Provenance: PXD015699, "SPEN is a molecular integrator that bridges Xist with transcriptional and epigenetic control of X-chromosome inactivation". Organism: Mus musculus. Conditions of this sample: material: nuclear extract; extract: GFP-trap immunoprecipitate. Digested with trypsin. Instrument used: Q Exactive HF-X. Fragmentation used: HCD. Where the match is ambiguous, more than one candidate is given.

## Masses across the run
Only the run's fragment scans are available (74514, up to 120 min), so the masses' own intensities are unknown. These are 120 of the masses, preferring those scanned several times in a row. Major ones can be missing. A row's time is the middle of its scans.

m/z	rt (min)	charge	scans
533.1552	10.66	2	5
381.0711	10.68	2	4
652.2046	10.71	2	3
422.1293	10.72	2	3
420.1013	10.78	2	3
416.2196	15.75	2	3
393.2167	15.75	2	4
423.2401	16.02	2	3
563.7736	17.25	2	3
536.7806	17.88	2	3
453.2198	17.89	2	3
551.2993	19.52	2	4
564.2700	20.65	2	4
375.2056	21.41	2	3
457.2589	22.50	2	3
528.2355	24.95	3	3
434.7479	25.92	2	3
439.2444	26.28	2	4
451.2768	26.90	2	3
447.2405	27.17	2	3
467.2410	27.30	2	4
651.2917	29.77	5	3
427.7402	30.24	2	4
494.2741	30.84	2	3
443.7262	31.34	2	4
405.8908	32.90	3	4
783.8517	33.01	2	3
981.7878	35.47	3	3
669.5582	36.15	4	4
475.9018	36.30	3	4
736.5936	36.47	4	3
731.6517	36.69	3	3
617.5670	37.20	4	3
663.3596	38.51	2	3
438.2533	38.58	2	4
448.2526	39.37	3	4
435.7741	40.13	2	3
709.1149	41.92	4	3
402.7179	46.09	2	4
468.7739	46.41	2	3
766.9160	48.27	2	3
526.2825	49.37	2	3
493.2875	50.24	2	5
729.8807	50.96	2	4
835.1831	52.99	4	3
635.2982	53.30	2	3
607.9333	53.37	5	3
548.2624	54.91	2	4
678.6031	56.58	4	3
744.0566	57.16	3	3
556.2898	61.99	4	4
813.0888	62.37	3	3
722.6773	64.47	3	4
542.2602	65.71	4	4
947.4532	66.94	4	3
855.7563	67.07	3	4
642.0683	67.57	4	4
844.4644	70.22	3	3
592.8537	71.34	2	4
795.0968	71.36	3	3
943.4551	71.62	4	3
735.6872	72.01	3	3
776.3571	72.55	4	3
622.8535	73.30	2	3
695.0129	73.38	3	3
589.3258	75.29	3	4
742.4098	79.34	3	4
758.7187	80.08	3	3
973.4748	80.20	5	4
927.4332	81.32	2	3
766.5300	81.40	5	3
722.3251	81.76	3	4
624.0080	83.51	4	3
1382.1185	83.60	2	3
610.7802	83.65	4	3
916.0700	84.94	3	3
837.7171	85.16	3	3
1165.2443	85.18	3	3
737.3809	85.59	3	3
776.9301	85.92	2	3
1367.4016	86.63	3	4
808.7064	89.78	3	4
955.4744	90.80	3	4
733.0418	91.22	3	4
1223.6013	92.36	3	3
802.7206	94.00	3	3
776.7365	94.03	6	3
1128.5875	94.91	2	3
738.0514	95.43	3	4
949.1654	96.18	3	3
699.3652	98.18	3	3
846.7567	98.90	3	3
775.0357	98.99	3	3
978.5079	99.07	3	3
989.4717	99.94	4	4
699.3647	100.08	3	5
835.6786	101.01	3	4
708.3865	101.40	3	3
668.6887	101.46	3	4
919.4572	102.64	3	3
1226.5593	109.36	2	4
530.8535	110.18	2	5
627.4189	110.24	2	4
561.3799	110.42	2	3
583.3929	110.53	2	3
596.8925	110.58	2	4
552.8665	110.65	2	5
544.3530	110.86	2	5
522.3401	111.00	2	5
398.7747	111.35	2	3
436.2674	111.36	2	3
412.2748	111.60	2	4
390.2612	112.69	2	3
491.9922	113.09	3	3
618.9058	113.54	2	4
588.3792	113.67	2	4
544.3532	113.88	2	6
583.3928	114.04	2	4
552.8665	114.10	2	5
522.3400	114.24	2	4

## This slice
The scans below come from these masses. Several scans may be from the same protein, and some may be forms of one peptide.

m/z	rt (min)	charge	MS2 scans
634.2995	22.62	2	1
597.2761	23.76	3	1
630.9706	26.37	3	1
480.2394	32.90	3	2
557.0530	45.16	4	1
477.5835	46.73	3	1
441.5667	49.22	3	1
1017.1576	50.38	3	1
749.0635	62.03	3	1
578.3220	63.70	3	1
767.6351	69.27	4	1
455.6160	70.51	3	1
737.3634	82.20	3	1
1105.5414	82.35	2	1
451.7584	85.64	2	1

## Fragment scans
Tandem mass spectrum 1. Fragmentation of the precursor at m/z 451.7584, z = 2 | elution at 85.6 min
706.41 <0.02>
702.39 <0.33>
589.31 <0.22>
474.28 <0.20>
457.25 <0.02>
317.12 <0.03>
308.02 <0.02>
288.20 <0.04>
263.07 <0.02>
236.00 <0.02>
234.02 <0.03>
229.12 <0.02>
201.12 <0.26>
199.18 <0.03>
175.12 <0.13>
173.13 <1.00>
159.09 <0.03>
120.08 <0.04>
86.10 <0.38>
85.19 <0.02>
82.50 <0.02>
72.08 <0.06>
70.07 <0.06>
Annotated peaks: [(175.12, "y1 +R"), (288.20, "y2 +L"), (474.28, "y3 +W"), (589.31, "y4 +D"), (702.39, "y5 +L"), (201.12, "b2 +SL"), (457.25, "y3-NH3"), (173.13, "a2"), (86.10, "L/I immonium"), (159.09, "W immonium")]
Putative IDs:
  SLLDWLR - 0.99

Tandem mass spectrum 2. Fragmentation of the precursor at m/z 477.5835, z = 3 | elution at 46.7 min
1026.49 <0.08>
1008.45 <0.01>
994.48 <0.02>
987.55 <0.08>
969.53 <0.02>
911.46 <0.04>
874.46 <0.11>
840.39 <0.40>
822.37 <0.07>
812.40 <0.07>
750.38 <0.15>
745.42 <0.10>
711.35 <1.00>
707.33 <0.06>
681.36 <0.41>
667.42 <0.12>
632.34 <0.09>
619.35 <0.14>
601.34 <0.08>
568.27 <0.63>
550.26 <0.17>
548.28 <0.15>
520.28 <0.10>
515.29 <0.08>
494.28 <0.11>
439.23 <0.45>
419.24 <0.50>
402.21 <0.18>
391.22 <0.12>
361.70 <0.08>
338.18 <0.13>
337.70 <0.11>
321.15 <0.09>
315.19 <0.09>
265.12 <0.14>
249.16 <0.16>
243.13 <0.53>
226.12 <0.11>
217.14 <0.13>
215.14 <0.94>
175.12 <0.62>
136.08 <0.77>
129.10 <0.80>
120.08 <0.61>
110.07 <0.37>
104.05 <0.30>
Annotated peaks: [(175.12, "y1 +R"), (338.18, "y2 +Y"), (439.23, "y3 +T"), (568.27, "y4 +E"), (681.36, "y5 +L"), (812.40, "y6 +M"), (911.46, "y7 +V"), (1026.49, "y8 +D"), (520.28, "b4"), (619.35, "b5 +V"), (750.38, "b6 +M"), (321.15, "y2-NH3"), (550.26, "y4-H2O"), (249.16, "a2"), (104.05, "M immonium"), (136.08, "Y immonium")]
Putative IDs:
  LYKDVMLETYR - 0.99

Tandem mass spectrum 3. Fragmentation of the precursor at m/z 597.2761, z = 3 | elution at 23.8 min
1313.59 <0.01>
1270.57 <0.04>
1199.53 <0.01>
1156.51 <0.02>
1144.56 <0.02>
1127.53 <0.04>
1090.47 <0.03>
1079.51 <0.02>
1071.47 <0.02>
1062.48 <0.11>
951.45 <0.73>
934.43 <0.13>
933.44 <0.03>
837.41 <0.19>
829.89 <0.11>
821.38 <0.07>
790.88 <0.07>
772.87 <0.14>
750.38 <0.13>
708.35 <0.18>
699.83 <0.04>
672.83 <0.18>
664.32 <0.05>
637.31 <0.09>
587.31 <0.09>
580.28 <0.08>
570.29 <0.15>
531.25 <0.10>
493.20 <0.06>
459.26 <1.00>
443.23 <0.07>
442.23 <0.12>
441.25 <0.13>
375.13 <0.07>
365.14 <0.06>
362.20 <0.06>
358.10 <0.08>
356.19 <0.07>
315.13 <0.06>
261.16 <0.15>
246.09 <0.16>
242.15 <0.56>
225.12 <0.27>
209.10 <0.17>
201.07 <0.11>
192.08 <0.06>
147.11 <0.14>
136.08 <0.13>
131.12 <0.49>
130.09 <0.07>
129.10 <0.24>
Annotated peaks: [(147.11, "y1 +K"), (1144.56, "y9"), (637.31, "y10^2+ +E"), (672.83, "y11^2+ +A"), (708.35, "y12^2+ +A"), (772.87, "y13^2+ +E"), (829.89, "y14^2+ +N"), (246.09, "b2 +MN"), (375.13, "b3 +E"), (129.10, "y1-H2O"), (130.09, "y1-NH3"), (442.23, "y7-NH3^2+"), (1127.53, "y9-NH3"), (664.32, "y11-NH3^2+"), (699.83, "y12-NH3^2+"), (821.38, "y14-NH3^2+"), (358.10, "b3-NH3"), (315.13, "int(NEA)")]
Putative IDs:
  MNEAAEEDRQLNNQK - 0.99
Probable co-eluting peptide: LQNSYQPTNK (2+, m/z 596.80): b2 242.15, y2 261.16, b3 356.19, y3 362.20, y4 459.26, y5 587.31, y6 750.38, y7 837.41, y8 951.45, y9 1079.51

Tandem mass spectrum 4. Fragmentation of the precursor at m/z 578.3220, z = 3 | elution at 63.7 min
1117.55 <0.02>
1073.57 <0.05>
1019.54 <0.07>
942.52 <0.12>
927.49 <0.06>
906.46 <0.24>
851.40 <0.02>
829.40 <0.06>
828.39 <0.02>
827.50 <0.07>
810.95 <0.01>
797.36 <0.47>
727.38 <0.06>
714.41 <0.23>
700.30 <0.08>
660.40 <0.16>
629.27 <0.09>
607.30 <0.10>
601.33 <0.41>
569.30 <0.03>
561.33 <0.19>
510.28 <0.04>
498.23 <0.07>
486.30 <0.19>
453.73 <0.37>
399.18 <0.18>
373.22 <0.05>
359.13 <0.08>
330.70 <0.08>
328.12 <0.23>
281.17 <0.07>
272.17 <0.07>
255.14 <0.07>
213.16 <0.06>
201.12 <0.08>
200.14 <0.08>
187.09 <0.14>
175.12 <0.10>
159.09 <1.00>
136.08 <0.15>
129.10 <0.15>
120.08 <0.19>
Annotated peaks: [(175.12, "y1 +R"), (272.17, "y2 +P"), (373.22, "y3 +T"), (486.30, "y4 +L"), (601.33, "y5 +D"), (714.41, "y6 +I"), (827.50, "y7 +L"), (942.52, "y8 +D"), (1073.57, "y9 +M"), (561.33, "b5"), (281.17, "b5^2+"), (660.40, "b6 +V"), (330.70, "b6^2+"), (906.46, "b8 +MD"), (453.73, "b8^2+"), (1019.54, "b9 +L"), (510.28, "b9^2+"), (255.14, "y2-NH3")]
Putative IDs:
  HRPAVVMDLIDLTPR - 0.99

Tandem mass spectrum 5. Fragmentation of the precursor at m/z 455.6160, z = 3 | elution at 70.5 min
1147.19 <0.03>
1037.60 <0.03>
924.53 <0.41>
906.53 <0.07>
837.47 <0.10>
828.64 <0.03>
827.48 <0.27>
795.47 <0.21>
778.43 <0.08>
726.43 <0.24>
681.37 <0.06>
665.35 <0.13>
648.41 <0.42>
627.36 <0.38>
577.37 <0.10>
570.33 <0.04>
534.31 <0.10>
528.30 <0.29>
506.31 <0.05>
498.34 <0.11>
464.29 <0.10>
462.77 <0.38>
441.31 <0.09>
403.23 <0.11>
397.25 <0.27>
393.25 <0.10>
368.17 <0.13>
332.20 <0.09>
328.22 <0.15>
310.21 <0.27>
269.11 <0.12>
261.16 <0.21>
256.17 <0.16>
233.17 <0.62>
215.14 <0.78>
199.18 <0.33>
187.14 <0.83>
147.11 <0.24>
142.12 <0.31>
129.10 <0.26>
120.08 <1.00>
Annotated peaks: [(147.11, "y1 +K"), (397.25, "y3 +HL"), (528.30, "y4 +M"), (627.36, "y5 +V"), (726.43, "y6 +V"), (827.48, "y7 +T"), (924.53, "y8 +P"), (462.77, "y8^2+"), (215.14, "b2 +LT"), (328.22, "b3 +L"), (441.31, "b4 +L"), (129.10, "y1-H2O"), (906.53, "y8-H2O"), (310.21, "b3-H2O"), (187.14, "a2"), (269.11, "int(MH)"), (368.17, "int(VMH)"), (665.35, "int(PTVVMH)")]
Putative IDs:
  LTLLPTVVMHLK - 0.99

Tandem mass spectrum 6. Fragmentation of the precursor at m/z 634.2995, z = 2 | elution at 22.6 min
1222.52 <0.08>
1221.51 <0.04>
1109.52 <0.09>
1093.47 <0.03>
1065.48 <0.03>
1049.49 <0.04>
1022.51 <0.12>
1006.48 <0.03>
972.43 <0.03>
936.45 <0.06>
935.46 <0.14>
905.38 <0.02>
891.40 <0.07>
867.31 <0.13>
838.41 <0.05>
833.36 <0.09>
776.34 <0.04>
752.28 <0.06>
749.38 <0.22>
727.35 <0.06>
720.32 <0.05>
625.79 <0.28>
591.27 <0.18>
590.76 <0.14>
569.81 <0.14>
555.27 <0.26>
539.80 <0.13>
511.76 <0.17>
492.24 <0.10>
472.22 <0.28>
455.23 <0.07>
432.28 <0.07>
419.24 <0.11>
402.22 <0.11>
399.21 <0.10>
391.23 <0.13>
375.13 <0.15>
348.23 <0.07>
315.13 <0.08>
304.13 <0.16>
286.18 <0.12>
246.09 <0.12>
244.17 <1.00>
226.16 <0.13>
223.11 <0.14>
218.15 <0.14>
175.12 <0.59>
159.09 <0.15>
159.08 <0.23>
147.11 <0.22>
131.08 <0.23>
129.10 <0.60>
Annotated peaks: [(175.12, "y1 +R"), (492.24, "y4 +ETS"), (749.38, "y6 +EK"), (935.46, "y7 +W"), (1109.52, "y9 +SS"), (555.27, "y9^2+"), (159.08, "b2 +SA"), (1093.47, "b10"), (315.13, "b4-H2O"), (131.08, "a2"), (1065.48, "a10"), (625.79, "precursor-NH3^2+"), (159.09, "W immonium")]
Putative IDs:
  SASSWEKETSR - 0.99

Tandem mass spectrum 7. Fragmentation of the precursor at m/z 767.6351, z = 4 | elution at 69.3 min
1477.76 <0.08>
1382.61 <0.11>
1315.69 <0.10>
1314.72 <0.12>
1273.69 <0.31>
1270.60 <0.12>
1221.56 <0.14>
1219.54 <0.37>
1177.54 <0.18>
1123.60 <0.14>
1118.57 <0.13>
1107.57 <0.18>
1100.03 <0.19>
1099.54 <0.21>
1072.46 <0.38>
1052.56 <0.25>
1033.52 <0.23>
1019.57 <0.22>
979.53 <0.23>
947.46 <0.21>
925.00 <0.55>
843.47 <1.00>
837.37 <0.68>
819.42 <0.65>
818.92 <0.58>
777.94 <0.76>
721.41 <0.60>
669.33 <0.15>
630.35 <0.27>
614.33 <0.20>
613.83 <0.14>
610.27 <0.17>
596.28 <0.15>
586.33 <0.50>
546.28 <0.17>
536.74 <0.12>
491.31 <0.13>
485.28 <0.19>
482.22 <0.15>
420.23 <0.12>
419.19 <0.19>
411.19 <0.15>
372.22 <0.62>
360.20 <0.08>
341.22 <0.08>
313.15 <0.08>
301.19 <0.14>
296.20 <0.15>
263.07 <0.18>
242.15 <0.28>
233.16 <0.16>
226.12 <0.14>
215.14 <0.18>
Annotated peaks: [(301.19, "y3 +GPK"), (372.22, "y4 +A"), (614.33, "y11^2+"), (721.41, "y13^2+ +TL"), (777.94, "y14^2+ +L"), (843.47, "y15^2+ +M"), (925.00, "y16^2+ +Y"), (1072.46, "b9"), (536.74, "b9^2+"), (1219.54, "b10 +F"), (610.27, "b10^2+"), (1382.61, "b11 +Y"), (1100.03, "b18^2+"), (226.12, "int(AGP)")]
Putative IDs:
  YAQEHDITNFYMLTLDKDRIIDAGPK - 0.90

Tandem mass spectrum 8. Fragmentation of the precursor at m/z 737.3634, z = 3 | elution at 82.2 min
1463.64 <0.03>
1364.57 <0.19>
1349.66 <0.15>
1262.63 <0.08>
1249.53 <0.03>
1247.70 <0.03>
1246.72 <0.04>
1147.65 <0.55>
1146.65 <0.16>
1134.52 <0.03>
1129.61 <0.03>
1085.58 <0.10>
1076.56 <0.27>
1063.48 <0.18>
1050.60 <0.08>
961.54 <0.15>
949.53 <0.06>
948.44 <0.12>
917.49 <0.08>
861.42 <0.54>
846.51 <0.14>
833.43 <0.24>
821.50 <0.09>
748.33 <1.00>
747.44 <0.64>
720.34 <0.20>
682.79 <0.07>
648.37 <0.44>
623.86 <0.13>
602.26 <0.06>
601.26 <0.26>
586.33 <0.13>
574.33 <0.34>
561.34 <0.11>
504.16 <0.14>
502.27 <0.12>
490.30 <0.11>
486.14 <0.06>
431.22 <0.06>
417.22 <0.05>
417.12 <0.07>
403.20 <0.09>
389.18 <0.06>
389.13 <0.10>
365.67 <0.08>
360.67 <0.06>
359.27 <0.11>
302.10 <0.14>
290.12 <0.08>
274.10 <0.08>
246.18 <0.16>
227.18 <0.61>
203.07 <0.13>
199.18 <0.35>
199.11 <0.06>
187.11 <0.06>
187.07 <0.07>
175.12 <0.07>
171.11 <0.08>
Annotated peaks: [(246.18, "y2 +VK"), (359.27, "y3 +I"), (490.30, "y4 +M"), (561.34, "y5 +A"), (648.37, "y6 +S"), (747.44, "y7 +V"), (846.51, "y8 +V"), (961.54, "y9 +D"), (1076.56, "y10 +D"), (1262.63, "y12 +DA"), (1349.66, "y13 +S"), (601.26, "b6"), (748.33, "b7 +F"), (861.42, "b8 +I"), (431.22, "b8^2+"), (948.44, "b9 +S"), (1063.48, "b10 +D"), (1134.52, "b11 +A"), (1249.53, "b12 +D"), (1364.57, "b13 +D"), (682.79, "b13^2+"), (1463.64, "b14 +V"), (1129.61, "y11-H2O"), (365.67, "b7-H2O^2+"), (720.34, "a7"), (833.43, "a8"), (187.07, "int(DA)"), (187.11, "int(VS)"), (203.07, "int(SD)"), (274.10, "int(SDA)"), (290.12, "int(SAM)"), (302.10, "int(DAD)"), (389.13, "int(SDAD)"), (389.18, "int(VSAM)"), (403.20, "int(SAMI)"), (417.12, "int(DADD)")]
Putative IDs:
  NRDGGTFISDADDVVSAMIVK - 0.99

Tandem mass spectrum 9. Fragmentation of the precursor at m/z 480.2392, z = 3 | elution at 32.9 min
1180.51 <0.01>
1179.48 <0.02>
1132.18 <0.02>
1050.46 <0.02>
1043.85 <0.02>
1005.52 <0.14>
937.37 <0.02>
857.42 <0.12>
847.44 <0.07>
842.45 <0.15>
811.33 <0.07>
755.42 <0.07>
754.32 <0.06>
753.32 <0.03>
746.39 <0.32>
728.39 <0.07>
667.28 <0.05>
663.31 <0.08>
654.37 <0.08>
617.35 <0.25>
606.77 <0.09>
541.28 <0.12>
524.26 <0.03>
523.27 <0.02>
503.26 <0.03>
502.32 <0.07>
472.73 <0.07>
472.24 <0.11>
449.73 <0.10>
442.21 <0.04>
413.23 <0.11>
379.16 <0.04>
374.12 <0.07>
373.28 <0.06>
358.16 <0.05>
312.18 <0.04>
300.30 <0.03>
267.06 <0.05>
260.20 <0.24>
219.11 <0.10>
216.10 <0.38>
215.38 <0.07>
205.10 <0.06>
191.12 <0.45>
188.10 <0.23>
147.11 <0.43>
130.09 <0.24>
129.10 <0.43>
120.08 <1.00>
Annotated peaks: [(312.18, "y2 +HR"), (413.23, "y3 +T"), (541.28, "y4 +Q"), (654.37, "y5 +L"), (755.42, "y6 +T"), (842.45, "y7 +S"), (1005.52, "y8 +Y"), (503.26, "y8^2+"), (219.11, "b2 +AF"), (523.27, "y4-H2O"), (524.26, "y4-NH3"), (667.28, "b6-NH3"), (191.12, "a2"), (379.16, "int(SQY)"), (120.08, "F immonium")]
Putative IDs:
  AFSQYSTLQTHR - 0.99

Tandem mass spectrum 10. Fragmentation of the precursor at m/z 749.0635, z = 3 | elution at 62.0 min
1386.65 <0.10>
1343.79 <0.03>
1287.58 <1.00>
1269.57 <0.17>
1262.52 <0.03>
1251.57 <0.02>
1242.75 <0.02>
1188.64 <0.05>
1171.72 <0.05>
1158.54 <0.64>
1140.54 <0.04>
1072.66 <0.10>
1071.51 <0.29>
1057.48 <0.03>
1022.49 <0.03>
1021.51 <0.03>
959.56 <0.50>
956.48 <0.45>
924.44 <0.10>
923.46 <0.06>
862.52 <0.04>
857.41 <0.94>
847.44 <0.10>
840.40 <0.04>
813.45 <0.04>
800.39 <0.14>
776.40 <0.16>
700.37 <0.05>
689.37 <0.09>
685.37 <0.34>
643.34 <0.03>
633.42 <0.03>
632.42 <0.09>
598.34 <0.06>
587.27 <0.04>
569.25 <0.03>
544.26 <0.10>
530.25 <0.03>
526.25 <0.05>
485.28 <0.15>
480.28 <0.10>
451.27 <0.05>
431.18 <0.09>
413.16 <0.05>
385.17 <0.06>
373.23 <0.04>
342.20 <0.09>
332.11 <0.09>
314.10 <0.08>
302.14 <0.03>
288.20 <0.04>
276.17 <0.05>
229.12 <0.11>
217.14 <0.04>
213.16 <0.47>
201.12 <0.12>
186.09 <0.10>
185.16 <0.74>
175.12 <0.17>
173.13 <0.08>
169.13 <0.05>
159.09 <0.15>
Annotated peaks: [(632.42, "y5"), (959.56, "y8 +PTE"), (480.28, "y8^2+"), (1072.66, "y9 +I"), (1171.72, "y10 +V"), (1242.75, "y11 +A"), (1343.79, "y12 +T"), (186.09, "b2 +AN"), (1269.57, "b13-NH3")]
Putative IDs:
  ANNSTVEGETAVIPTEPFKLK - 0.90

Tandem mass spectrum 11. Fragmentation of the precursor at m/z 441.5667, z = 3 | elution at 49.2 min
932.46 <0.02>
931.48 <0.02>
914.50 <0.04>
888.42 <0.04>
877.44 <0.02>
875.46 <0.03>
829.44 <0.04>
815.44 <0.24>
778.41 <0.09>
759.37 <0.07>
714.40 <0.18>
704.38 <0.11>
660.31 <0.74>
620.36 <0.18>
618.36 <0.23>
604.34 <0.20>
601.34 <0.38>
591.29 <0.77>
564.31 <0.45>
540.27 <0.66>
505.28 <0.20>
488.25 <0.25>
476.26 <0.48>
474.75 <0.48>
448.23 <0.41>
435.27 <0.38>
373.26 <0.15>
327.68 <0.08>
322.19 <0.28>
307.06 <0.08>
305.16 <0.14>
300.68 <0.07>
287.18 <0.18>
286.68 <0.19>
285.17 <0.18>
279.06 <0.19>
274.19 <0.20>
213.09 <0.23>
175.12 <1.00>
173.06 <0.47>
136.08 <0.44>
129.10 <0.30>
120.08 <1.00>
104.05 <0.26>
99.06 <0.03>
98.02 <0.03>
Annotated peaks: [(175.12, "y1 +R"), (322.19, "y2 +F"), (435.27, "y3 +I"), (564.31, "y4 +E"), (778.41, "y6 +DV"), (875.46, "y7 +P"), (285.17, "b2 +RQ"), (448.23, "b3 +Y"), (660.31, "b5 +PD"), (759.37, "b6 +V"), (888.42, "b7 +E"), (305.16, "y2-NH3"), (213.09, "int(PD)"), (120.08, "F immonium"), (136.08, "Y immonium")]
Putative IDs:
  RQYPDVEIFR - 0.99

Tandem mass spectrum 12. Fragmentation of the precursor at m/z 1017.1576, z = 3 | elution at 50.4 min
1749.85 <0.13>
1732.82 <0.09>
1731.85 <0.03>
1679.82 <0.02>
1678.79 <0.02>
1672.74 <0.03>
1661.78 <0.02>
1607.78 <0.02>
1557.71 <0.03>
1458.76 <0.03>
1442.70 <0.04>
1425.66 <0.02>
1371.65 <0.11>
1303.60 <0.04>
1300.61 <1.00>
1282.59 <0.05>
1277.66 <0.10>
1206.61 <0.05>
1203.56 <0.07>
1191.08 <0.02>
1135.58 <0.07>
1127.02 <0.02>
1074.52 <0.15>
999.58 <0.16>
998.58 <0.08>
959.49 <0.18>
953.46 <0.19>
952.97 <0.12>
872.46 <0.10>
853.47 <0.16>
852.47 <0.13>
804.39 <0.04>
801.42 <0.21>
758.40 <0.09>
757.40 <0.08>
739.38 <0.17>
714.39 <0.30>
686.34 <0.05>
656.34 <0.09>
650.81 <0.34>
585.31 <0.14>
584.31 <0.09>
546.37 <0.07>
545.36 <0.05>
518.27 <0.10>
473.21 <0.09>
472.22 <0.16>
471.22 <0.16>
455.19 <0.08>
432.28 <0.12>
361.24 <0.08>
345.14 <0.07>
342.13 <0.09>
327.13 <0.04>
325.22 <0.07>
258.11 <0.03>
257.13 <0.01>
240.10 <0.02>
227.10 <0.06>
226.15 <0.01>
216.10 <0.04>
Annotated peaks: [(518.27, "y4"), (714.39, "y6 +PV"), (801.42, "y7 +S"), (872.46, "y8 +A"), (959.49, "y9 +S"), (1074.52, "y10 +D"), (1203.56, "y11 +E"), (1300.61, "y12 +P"), (650.81, "y12^2+"), (1371.65, "y13 +A"), (686.34, "y13^2+"), (1442.70, "y14 +A"), (1557.71, "y15 +D"), (1672.74, "y16 +D"), (1127.02, "y22^2+"), (1191.08, "y23^2+ +K"), (216.10, "b2 +QS"), (345.14, "b3 +E"), (1607.78, "b15"), (804.39, "b15^2+"), (1678.79, "b16 +A"), (1749.85, "b17 +A"), (1282.59, "y12-H2O"), (1425.66, "y14-NH3"), (327.13, "b3-H2O"), (455.19, "b4-H2O"), (1661.78, "b16-NH3"), (1731.85, "b17-H2O"), (1732.82, "b17-NH3"), (226.15, "int(KP)"), (227.10, "int(PE)"), (240.10, "int(EQ-H2O)"), (257.13, "int(QQ)"), (258.11, "int(EQ)"), (325.22, "int(PVK)"), (342.13, "int(PED)")]
Putative IDs:
  QSEQPVKPVGPVMDDAAPEDSASPVSQQR - 0.99

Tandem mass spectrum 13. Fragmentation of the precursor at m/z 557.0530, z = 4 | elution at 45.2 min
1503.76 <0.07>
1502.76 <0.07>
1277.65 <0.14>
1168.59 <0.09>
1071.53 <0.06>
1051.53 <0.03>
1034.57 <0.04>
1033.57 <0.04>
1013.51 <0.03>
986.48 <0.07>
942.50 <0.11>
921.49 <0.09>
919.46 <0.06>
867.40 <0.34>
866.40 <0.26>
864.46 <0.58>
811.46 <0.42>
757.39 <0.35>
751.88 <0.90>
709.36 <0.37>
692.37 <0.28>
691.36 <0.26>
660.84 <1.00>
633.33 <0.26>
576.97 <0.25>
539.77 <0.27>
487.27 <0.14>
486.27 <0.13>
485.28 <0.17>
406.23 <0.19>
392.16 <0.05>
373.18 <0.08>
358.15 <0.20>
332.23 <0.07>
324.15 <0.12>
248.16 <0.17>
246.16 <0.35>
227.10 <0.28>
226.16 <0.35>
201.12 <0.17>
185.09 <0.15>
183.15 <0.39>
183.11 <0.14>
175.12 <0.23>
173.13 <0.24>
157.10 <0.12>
Annotated peaks: [(248.16, "y2 +TK"), (1277.65, "y11"), (1502.76, "y13 +PQ"), (751.88, "y13^2+"), (864.46, "y15^2+ +PK"), (201.12, "b2 +IS"), (183.11, "b2-H2O"), (173.13, "a2"), (1503.76, "y13 M+1")]
Putative IDs:
  ISSPIPKPQPEFRNDGLTTK - 0.90

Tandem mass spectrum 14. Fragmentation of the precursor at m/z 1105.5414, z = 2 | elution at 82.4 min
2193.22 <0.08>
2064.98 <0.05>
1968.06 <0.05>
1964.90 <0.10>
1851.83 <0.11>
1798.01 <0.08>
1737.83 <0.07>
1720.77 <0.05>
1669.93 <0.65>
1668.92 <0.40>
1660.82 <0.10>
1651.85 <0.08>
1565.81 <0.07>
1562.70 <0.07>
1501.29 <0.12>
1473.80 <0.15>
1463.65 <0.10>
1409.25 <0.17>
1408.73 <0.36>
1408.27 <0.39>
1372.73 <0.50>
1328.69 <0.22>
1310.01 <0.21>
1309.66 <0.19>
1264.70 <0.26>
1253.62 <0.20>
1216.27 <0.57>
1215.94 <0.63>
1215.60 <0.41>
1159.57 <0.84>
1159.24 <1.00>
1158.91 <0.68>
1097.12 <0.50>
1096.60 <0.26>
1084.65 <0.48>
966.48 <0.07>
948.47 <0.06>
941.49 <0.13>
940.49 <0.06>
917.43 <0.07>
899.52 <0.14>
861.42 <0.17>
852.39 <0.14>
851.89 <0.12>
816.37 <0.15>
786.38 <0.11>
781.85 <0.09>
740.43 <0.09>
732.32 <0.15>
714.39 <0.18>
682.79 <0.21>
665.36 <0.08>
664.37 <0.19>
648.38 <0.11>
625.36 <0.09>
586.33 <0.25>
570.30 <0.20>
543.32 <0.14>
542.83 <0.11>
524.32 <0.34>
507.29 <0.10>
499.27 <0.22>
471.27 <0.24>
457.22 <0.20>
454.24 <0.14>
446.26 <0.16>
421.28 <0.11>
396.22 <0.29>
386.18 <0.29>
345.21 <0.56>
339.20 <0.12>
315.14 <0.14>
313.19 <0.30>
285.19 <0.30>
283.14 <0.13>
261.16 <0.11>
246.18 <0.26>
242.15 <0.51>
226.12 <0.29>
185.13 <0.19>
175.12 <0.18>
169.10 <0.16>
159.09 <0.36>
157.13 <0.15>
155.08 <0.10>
The same neutral mass as scan 8, in a different charge state and at about the same time. The peaks in common include scan 8's b8, b13^2+, b14, y2 and y6.
Annotated peaks: [(246.18, "y2 +VK"), (648.38, "y6"), (386.18, "b3 +NRD"), (861.42, "b8"), (948.47, "b9 +S"), (682.79, "b13^2+"), (1463.65, "b14 +V"), (732.32, "b14^2+"), (1562.70, "b15 +V"), (781.85, "b15^2+"), (1720.77, "b17 +SA"), (1851.83, "b18 +M"), (1964.90, "b19 +I"), (816.37, "b16-H2O^2+"), (851.89, "b17-H2O^2+"), (852.39, "b17-NH3^2+")]
Putative IDs:
  NRDGGTFISDADDVVSAMIVK - 0.90
Probable co-eluting peptide: LAGAWASEAYTPQGLKPVSTEAPPIIFATPTK (3+, m/z 1104.92): b2 185.13, b3 242.15, b4 313.19, y3 345.21, y4 446.26, b5 499.27, b6 570.30, y6 664.37, b8 786.38, y10 1084.65, y16 1668.92

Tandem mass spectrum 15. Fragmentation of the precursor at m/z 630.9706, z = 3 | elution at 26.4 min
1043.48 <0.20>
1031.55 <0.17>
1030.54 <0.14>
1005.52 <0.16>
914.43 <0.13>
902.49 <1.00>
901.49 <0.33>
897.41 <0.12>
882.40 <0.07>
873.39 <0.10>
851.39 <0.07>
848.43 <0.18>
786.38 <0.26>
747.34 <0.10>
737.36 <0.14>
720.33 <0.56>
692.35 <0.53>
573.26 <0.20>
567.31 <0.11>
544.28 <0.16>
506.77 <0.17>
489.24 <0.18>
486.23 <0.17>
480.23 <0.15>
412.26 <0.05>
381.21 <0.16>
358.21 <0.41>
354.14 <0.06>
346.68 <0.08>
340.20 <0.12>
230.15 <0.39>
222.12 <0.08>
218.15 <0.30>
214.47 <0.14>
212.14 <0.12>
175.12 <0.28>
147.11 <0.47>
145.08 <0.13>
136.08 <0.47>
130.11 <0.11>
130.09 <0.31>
Annotated peaks: [(147.11, "y1 +K"), (218.15, "y2 +A"), (381.21, "y3 +Y"), (544.28, "y4 +Y"), (786.38, "y7 +GNA"), (914.43, "y8 +Q"), (1043.48, "y9 +E"), (486.23, "b4"), (573.26, "b5 +S"), (720.33, "b6 +F"), (848.43, "b7 +K"), (489.24, "b8^2+ +E"), (130.09, "y1-NH3"), (897.41, "y8-NH3"), (480.23, "b8-H2O^2+"), (747.34, "b13-NH3^2+"), (136.08, "Y immonium")]
Putative IDs:
  REAESFKEQGNAYYAK - 0.99

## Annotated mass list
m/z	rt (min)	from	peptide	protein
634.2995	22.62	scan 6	SASSWEKETSR	Casp8ap2
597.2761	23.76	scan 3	MNEAAEEDRQLNNQK	Iws1
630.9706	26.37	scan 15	REAESFKEQGNAYYAK	Dnajc7
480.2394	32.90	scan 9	AFSQYSTLQTHR	Zfp808
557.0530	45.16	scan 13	ISSPIPKPQPEFRNDGLTTK	Nsd1
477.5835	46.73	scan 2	LYKDVMLETYR	Zfp808
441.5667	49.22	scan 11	RQYPDVEIFR	Nsd1
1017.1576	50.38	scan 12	QSEQPVKPVGPVMDDAAPEDSASPVSQQR	Tp53bp1
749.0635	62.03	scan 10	ANNSTVEGETAVIPTEPFKLK	Chd6
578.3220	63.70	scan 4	HRPAVVMDLIDLTPR	Nsd1
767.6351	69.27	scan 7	YAQEHDITNFYMLTLDKDRIIDAGPK	Nsd1
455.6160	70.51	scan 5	LTLLPTVVMHLK	Iws1
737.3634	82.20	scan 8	NRDGGTFISDADDVVSAMIVK	Iws1
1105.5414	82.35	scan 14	NRDGGTFISDADDVVSAMIVK	Iws1
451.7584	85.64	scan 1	SLLDWLR	Chd6

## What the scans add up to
- Scans 1 and 10: 2 peptides of Chromodomain-helicase-DNA-binding protein 6 (Chd6, A3KFM7). These scans cover residues 1971-1991 and 2356-2362 of its 2711 residues.
- Scans 2 and 9: 2 peptides of Predicted gene, EG630579 (Zfp808, Q6P8L0). These scans cover residues 28-38 and 281-292 of its 753 residues.
- Scans 3, 5, 8 and 14: 3 peptides of Protein IWS1 homolog (Iws1, Q8C1D8). These scans cover residues 493-528 and 535-546 of its 766 residues.
- Scans 4, 7, 11 and 13: 4 peptides of Histone-lysine N-methyltransferase, H3 lysine-36 specific (Nsd1, O88491). These scans cover residues 631-650, 1837-1846, 1885-1910 and 2348-2362 of its 2588 residues.